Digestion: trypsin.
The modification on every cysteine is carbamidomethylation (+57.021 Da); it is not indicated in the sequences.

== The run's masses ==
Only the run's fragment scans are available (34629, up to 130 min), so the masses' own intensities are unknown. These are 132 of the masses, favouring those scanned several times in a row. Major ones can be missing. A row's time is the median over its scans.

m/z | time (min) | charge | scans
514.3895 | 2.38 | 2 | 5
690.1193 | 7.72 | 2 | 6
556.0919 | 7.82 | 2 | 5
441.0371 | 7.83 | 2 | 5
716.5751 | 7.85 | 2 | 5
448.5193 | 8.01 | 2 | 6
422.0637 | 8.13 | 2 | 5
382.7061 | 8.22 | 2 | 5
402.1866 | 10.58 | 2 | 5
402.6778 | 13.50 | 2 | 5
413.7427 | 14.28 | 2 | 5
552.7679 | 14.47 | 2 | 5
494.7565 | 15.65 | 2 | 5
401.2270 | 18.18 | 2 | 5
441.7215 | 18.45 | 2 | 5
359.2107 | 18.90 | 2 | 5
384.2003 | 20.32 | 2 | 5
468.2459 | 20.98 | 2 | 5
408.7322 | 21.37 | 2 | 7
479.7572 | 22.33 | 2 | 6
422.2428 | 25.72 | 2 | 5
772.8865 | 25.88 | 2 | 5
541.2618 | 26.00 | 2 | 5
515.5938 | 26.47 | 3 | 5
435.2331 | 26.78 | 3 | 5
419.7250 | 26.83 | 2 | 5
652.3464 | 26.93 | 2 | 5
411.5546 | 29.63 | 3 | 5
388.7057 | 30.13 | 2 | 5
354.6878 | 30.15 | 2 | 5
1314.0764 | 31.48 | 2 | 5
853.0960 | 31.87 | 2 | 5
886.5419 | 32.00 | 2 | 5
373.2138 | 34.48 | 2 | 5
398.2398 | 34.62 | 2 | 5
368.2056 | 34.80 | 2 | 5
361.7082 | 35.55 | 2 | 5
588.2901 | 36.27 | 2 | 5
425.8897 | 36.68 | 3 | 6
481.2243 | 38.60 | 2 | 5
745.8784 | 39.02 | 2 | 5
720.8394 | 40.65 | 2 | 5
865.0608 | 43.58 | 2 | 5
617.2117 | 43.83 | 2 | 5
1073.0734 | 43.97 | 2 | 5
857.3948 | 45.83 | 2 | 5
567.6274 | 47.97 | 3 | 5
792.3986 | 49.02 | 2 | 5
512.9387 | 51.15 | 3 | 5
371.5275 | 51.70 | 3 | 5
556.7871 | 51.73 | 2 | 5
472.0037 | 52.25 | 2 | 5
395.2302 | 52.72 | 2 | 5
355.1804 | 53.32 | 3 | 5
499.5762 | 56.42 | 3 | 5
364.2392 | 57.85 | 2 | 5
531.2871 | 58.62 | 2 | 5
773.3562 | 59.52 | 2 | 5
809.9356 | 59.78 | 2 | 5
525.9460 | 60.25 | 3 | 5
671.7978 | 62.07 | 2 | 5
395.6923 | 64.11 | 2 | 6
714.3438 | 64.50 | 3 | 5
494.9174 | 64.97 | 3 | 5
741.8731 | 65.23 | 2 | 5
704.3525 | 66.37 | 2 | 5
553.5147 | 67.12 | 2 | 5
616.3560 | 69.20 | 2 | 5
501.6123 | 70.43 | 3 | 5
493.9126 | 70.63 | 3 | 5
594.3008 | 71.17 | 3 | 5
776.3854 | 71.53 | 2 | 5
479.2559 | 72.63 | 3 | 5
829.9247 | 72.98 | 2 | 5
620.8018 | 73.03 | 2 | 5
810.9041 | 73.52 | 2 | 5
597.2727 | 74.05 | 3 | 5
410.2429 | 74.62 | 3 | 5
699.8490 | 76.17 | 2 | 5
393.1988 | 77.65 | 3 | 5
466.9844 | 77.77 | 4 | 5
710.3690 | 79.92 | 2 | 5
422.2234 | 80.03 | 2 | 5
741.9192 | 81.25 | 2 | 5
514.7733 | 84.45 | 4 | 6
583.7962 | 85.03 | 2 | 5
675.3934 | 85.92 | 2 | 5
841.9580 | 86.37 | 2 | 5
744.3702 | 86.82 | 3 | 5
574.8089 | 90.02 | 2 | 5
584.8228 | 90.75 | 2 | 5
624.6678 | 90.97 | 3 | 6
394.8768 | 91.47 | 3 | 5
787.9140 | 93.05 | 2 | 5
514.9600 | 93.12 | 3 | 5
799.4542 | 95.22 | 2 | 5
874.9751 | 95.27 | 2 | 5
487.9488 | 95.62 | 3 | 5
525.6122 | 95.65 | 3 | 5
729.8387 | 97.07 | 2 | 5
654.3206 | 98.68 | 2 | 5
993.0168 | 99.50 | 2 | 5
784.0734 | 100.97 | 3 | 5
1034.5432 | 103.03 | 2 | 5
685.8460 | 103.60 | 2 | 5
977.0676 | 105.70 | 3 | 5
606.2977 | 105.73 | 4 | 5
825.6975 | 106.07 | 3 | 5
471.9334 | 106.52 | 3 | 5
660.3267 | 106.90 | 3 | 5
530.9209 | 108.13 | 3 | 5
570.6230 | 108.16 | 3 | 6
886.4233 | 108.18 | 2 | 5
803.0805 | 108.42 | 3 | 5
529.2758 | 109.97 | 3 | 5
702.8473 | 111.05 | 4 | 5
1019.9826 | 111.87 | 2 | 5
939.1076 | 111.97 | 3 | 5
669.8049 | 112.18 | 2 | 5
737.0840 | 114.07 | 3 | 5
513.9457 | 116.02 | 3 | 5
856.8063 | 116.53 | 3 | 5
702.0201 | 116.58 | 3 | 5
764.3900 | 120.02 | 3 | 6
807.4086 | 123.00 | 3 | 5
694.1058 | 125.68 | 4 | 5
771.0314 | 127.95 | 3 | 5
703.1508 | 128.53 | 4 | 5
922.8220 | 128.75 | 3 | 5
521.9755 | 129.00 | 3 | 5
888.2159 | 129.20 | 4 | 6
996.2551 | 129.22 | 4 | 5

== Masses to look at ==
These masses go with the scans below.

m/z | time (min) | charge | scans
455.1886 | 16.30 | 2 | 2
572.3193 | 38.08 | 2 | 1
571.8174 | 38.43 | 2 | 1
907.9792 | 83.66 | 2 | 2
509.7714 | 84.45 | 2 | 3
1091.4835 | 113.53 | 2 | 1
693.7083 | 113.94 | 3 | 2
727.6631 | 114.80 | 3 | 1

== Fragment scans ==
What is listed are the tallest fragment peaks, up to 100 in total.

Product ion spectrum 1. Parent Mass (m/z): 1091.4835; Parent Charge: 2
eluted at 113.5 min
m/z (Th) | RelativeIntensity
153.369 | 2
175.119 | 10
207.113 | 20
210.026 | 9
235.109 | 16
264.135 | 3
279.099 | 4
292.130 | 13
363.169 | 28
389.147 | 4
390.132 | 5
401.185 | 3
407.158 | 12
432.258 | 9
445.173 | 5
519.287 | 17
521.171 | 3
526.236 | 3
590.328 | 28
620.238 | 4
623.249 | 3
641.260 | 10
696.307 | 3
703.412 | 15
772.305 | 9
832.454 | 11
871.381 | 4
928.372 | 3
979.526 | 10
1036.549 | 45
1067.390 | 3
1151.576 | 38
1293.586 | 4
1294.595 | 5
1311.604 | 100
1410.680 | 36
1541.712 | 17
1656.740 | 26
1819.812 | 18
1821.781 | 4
Hits:
1. AYQYDMVCN[Deamidated]GFEIASGSIR, 99%
Interpreted peaks: 175.119 y1, 207.113 a2, 235.109 b2, 264.135 internal YQ-CO, 279.099 internal YD, 292.130 internal YQ, 363.169 b3, 407.158 internal QYD, 432.258 y4, 519.287 y5, 526.236 b4, 590.328 y6, 623.249 b5-H2O, 641.260 b5, 703.412 y7, 772.305 b6, 832.454 y8, 871.381 b7, 979.526 y9, 1036.549 y10, 1151.576 y11, 1293.586 y12-H2O, 1294.595 y12-NH3, 1311.604 y12, 1410.680 y13, 1541.712 y14, 1656.740 y15, 1819.812 y16

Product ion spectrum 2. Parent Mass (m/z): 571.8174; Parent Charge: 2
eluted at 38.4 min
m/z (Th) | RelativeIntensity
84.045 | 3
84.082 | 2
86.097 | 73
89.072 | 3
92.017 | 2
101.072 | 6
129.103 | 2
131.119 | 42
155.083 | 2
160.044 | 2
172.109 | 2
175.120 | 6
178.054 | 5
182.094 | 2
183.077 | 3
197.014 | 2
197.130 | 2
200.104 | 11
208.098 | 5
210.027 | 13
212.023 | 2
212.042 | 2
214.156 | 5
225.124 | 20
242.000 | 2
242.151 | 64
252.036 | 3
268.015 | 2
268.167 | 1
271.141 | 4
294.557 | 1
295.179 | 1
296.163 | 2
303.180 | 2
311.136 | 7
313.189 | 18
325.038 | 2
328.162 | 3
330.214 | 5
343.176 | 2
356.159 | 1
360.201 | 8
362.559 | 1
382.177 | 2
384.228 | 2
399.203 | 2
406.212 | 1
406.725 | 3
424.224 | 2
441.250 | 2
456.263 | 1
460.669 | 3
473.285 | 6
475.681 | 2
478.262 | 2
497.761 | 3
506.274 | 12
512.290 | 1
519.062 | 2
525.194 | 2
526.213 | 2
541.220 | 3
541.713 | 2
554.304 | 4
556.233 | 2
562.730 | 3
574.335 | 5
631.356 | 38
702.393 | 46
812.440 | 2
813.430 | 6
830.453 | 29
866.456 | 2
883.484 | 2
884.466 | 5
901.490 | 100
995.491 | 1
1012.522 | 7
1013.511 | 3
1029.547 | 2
Hits:
1. LQAQAGTLGQR, 75%
2. IQAQAGTLGQR, 20%
Interpreted peaks (best match): 84.045 Imm-Q-NH3, 86.097 Imm-L/I, 101.072 Imm-Q, 172.109 internal QA-CO, 175.120 y1, 200.104 internal QA, 214.156 a2, 225.124 b2-NH3, 242.151 b2, 271.141 internal AQA, 295.179 b3-H2O, 296.163 b3-NH3, 303.180 y2, 313.189 b3, 328.162 internal QAQ, 343.176 y3-NH3, 360.201 y3, 399.203 internal QAQA, 406.725 y8-H2O^2, 424.224 b4-NH3, 441.250 b4, 456.263 y4-NH3, 473.285 y4, 506.274 y10-H2O^2, 512.290 b5, 574.335 y5, 631.356 y6, 702.393 y7, 812.440 y8-H2O, 813.430 y8-NH3, 830.453 y8, 883.484 y9-H2O, 884.466 y9-NH3, 901.490 y9, 1012.522 y10-NH3, 1029.547 y10

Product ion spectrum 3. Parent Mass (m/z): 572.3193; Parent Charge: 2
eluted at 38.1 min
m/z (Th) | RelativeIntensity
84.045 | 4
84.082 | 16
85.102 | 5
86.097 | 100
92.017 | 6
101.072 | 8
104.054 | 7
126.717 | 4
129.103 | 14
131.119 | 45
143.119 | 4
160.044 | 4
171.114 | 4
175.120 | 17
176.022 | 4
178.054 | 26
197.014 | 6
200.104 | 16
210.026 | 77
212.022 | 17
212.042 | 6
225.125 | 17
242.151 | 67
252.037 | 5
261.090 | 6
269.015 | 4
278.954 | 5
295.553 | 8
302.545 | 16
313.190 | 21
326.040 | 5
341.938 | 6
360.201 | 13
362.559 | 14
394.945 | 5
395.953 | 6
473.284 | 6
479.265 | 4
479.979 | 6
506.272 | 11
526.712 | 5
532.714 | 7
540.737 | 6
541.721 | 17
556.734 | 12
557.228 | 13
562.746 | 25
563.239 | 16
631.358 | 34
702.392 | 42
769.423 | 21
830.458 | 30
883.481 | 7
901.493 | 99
Hits:
1. LQAQAGTLGQR with an M+1 precursor, 95%
Interpreted peaks: 84.045 Imm-Q-NH3, 86.097 Imm-L/I, 101.072 Imm-Q, 143.119 internal LG-CO, 171.114 internal LG, 175.120 y1, 200.104 internal QA, 225.125 b2-NH3, 242.151 b2, 313.190 b3, 360.201 y3, 473.284 y4, 506.272 y10-H2O^2, 631.358 y6, 702.392 y7, 830.458 y8, 883.481 y9-H2O, 901.493 y9

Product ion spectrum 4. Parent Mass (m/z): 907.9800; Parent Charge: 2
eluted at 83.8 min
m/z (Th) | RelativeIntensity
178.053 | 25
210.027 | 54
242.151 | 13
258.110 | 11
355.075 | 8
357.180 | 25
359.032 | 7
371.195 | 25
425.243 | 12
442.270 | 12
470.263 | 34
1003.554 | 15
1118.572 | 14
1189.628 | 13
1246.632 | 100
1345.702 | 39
Hits:
1. LGAEVVGADASATNIEVAK, 90%
Interpreted peaks: 242.151 b3, 258.110 internal GAE, 357.180 internal NIE, 371.195 b4, 442.270 a5, 470.263 b5, 1003.554 y10, 1118.572 y11, 1246.632 y13, 1345.702 y14

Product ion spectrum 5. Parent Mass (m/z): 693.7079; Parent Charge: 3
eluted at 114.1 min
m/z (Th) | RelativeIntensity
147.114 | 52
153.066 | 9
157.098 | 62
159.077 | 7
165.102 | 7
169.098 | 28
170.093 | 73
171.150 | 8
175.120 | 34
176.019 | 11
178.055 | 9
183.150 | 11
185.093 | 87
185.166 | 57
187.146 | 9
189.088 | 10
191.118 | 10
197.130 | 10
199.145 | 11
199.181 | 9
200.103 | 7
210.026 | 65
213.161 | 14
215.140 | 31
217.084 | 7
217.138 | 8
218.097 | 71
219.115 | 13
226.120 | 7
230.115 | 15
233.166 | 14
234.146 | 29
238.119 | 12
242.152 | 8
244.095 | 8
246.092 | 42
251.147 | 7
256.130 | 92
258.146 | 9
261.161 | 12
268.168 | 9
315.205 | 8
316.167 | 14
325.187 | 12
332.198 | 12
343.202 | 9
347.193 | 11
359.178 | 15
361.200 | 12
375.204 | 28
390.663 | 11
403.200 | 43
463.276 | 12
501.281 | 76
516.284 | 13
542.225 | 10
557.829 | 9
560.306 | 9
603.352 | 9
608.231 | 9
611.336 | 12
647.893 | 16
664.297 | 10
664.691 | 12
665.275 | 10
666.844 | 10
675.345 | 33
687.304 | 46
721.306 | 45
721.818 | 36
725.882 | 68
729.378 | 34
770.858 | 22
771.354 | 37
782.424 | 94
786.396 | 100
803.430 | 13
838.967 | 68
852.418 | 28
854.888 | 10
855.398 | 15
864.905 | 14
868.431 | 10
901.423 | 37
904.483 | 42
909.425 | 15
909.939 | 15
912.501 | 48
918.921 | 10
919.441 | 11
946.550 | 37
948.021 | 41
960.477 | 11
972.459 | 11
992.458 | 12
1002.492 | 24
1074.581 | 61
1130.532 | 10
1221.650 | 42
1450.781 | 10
Hits:
1. SPAFILTQFGLTKDNVAEK, 99%
Interpreted peaks: 147.114 y1, 157.098 a2, 169.098 internal PA, 185.093 b2, 187.146 internal LT-CO, 191.118 internal AF-CO, 197.130 internal LT-H2O, 215.140 internal LT, 219.115 internal AF, 230.115 internal TQ, 233.166 internal FI-CO, 238.119 b3-H2O, 256.130 b3, 258.146 y2-H2O, 261.161 internal FI, 316.167 internal PAF, 325.187 internal LTQ-H2O, 332.198 internal AFI, 343.202 internal LTQ, 347.193 y3, 375.204 a4, 403.200 b4, 516.284 b5, 560.306 y5, 666.844 y12-NH3^2, 725.882 y13^2, 782.424 y14^2, 786.396 y7-NH3, 803.430 y7, 838.967 y15^2, 904.483 y8, 912.501 y16^2, 948.021 y17^2, 1074.581 y10, 1221.650 y11

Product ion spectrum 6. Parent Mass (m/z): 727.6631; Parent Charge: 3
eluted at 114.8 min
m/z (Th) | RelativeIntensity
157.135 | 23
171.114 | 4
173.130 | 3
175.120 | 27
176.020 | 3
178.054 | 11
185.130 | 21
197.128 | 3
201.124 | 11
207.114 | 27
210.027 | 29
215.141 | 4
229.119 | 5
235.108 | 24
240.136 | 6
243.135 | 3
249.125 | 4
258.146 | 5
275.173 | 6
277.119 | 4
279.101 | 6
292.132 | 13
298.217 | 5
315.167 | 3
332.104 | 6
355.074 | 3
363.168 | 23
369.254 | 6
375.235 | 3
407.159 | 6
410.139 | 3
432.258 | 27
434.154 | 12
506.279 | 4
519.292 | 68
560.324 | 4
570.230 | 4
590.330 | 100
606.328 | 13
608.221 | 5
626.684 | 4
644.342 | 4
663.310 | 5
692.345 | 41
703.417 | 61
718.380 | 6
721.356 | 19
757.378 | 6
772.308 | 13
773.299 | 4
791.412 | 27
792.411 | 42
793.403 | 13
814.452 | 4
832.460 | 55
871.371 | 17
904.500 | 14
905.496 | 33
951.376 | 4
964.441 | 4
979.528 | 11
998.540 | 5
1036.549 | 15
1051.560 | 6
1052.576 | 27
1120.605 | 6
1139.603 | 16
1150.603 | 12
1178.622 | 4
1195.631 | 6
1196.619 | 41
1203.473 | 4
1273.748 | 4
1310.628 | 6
Compared with scan 1, the neutral mass is about 0.98 Da lighter. Shared peaks include scan 1's y1, y4, y5, y6, y7, y8, y9 and y10. Moved by the same mass: scan 1's y11 to 1150.603, y12 to 1310.628.
Hits:
1. AYQYDMVCNGFEIASGSIR, 99%
Interpreted peaks: 157.135 internal IA-CO, 173.130 internal SI-CO, 175.120 y1, 185.130 internal IA, 201.124 internal SI, 207.114 a2, 215.141 internal EI-CO, 235.108 b2, 243.135 internal EI, 249.125 internal FE-CO, 277.119 internal FE, 279.101 internal YD, 292.132 internal YQ, 332.104 internal CNG, 363.168 b3, 375.235 y3, 407.159 internal QYD, 410.139 internal YDM, 432.258 y4, 519.292 y5, 590.330 y6, 703.417 y7, 772.308 b6, 814.452 y8-H2O, 832.460 y8, 871.371 b7, 979.528 y9, 1036.549 y10, 1150.603 y11, 1310.628 y12
Likely interfering peptide: SGIGSFLVGESLMR (2+, m/z 726.88): 258.146 b3, 315.167 b4, 506.279 y4, 692.345 y6, 791.412 y7, 904.500 y8

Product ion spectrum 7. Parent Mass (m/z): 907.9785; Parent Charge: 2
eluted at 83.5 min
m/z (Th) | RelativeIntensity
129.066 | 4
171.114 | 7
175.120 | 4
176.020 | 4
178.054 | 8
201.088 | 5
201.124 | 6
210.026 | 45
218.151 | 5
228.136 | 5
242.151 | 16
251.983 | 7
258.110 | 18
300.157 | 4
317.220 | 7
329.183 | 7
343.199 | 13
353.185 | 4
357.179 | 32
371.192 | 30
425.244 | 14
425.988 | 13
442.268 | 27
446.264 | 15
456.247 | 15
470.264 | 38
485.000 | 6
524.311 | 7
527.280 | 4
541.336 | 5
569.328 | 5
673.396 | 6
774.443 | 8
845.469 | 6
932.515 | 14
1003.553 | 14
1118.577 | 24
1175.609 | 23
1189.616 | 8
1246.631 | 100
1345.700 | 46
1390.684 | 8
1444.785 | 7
Same precursor as scan 4 and at about the same time. Recurring here: that scan's b3, b4, b5, y10, y11, y13 and y14.
Hits:
1. LGAEVVGADASATNIEVAK, 99%
Interpreted peaks: 129.066 internal GA, 171.114 b2, 201.088 internal AE, 201.124 y2-NH3, 218.151 y2, 228.136 internal NI, 242.151 b3, 258.110 internal GAE, 300.157 internal AEV, 317.220 y3, 329.183 internal TNI, 343.199 a4, 353.185 b4-H2O, 357.179 internal NIE, 371.192 b4, 442.268 a5, 446.264 y4, 456.247 internal NIEV, 470.264 b5, 541.336 y5-H2O, 569.328 b6, 673.396 y6, 774.443 y7, 845.469 y8, 932.515 y9, 1003.553 y10, 1118.577 y11, 1189.616 y12, 1246.631 y13, 1345.700 y14, 1444.785 y15

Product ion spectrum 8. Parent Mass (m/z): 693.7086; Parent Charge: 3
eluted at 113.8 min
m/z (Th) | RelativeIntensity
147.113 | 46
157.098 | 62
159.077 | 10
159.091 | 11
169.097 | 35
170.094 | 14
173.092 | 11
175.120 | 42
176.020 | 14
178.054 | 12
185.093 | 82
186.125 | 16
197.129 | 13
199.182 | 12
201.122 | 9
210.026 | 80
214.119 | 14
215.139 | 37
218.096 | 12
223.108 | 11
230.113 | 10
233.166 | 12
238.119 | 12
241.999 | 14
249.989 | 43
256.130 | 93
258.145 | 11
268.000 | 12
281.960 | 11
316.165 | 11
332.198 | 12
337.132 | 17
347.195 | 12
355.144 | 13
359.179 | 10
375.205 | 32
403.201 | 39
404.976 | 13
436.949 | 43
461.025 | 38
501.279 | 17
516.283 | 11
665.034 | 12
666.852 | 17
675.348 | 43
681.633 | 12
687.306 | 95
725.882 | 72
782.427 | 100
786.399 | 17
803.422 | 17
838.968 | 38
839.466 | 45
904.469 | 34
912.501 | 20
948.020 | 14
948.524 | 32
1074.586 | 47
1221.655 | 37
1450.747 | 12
The same precursor as scan 5 and at about the same time. The peaks in common include that scan's y8, y10, y11, y13^2, y14^2, y15^2, y16^2 and y17^2.
Hits:
1. SPAFILTQFGLTKDNVAEK, 99%
Interpreted peaks: 147.113 y1, 157.098 a2, 169.097 internal PA, 185.093 b2, 186.125 internal NV-CO, 197.129 internal LT-H2O, 214.119 internal NV, 215.139 internal LT, 230.113 internal TQ, 238.119 b3-H2O, 256.130 b3, 258.145 y2-H2O, 316.165 internal PAF, 332.198 internal AFI, 347.195 y3, 375.205 a4, 403.201 b4, 516.283 b5, 666.852 y12-NH3^2, 675.348 y12^2, 725.882 y13^2, 782.427 y14^2, 786.399 y7-NH3, 803.422 y7, 838.968 y15^2, 839.466 y15^2+i, 904.469 y8, 912.501 y16^2, 948.020 y17^2, 1074.586 y10, 1221.655 y11, 1450.747 y13

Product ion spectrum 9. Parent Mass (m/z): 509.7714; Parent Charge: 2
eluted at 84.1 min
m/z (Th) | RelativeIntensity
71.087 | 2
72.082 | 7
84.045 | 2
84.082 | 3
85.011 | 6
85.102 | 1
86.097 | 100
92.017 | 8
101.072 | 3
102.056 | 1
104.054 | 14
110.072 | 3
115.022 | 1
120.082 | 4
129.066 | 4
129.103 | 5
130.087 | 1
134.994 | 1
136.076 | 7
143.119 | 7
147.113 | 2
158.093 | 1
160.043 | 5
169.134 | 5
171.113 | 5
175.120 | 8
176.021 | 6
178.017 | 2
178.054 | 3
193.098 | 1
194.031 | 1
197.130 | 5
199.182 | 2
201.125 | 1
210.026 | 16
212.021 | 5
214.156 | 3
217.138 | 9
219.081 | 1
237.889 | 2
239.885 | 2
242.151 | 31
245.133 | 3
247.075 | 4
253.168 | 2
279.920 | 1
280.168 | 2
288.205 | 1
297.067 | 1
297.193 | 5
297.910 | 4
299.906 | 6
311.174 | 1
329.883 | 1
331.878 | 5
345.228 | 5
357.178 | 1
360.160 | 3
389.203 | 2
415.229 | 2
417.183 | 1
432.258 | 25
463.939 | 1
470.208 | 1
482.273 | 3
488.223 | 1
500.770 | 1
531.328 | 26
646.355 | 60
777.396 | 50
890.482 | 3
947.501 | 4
Hits:
1. AGLMDVSGLR, 99%
Interpreted peaks: 72.082 Imm-V, 86.097 Imm-L/I, 101.072 a2, 104.054 Imm-M, 129.066 b2, 143.119 internal GL-CO, 158.093 y1-NH3, 171.113 internal GL, 175.120 y1, 214.156 a3, 217.138 internal LM-CO, 219.081 internal MD-CO, 242.151 b3, 245.133 internal LM, 247.075 internal MD, 288.205 y2, 345.228 y3, 360.160 internal LMD, 389.203 y7^2, 415.229 y4-NH3, 417.183 internal GLMD, 432.258 y4, 470.208 b5-H2O, 488.223 b5, 500.770 p-H2O^2, 531.328 y5, 646.355 y6, 777.396 y7, 890.482 y8, 947.501 y9

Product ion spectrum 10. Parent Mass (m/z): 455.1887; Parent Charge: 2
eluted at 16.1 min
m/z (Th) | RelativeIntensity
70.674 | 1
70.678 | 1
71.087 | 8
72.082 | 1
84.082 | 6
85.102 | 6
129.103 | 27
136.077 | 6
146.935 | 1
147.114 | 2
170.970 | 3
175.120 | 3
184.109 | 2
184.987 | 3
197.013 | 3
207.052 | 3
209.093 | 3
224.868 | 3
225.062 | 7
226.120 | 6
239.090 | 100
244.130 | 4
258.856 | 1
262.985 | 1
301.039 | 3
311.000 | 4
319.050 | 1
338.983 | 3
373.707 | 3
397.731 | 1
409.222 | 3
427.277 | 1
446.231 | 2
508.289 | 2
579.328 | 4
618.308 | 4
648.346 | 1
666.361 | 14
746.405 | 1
Hits: unidentified

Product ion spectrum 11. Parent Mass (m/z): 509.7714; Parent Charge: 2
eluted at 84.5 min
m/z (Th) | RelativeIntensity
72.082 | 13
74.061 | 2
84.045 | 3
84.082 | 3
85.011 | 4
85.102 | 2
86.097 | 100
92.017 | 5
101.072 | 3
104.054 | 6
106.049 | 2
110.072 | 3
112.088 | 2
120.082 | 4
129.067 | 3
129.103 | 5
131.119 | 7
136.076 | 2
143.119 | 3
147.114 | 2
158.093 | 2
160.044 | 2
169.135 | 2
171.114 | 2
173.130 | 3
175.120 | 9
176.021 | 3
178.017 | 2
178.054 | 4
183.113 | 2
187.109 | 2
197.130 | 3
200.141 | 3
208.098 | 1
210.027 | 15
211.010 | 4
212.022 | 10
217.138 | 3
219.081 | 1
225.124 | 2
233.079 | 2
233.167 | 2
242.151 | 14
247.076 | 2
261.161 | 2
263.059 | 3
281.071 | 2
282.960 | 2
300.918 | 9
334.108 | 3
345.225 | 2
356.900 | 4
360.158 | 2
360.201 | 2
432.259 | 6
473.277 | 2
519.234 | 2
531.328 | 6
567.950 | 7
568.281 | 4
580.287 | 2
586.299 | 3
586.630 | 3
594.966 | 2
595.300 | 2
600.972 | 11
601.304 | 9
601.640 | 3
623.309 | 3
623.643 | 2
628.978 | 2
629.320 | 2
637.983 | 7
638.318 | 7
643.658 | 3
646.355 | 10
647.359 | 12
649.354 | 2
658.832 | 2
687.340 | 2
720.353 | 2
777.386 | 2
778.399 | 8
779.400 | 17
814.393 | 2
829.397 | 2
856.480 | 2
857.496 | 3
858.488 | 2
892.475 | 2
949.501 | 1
Same precursor as scan 9 and at about the same time. Shared peaks include that scan's b2, b3, y1, y3, y4, y5 and y6.
Hits:
1. AGLMDVSGLR, 99%
Interpreted peaks: 72.082 Imm-V, 86.097 Imm-L/I, 101.072 a2, 104.054 Imm-M, 112.088 Imm-R-NH3, 129.067 b2, 158.093 y1-NH3, 175.120 y1, 242.151 b3, 345.225 y3, 360.158 internal LMD, 432.259 y4, 531.328 y5, 646.355 y6

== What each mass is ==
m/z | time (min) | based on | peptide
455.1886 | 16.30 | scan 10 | unknown
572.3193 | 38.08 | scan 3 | LQAQAGTLGQR with an M+1 precursor
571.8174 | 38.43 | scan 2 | LQAQAGTLGQR (I or L uncertain)
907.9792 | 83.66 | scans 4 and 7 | LGAEVVGADASATNIEVAK
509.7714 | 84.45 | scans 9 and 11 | AGLMDVSGLR
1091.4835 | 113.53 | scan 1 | AYQYDMVCN[Deamidated]GFEIASGSIR
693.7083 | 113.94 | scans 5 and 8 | SPAFILTQFGLTKDNVAEK
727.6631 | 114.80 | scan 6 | AYQYDMVCNGFEIASGSIR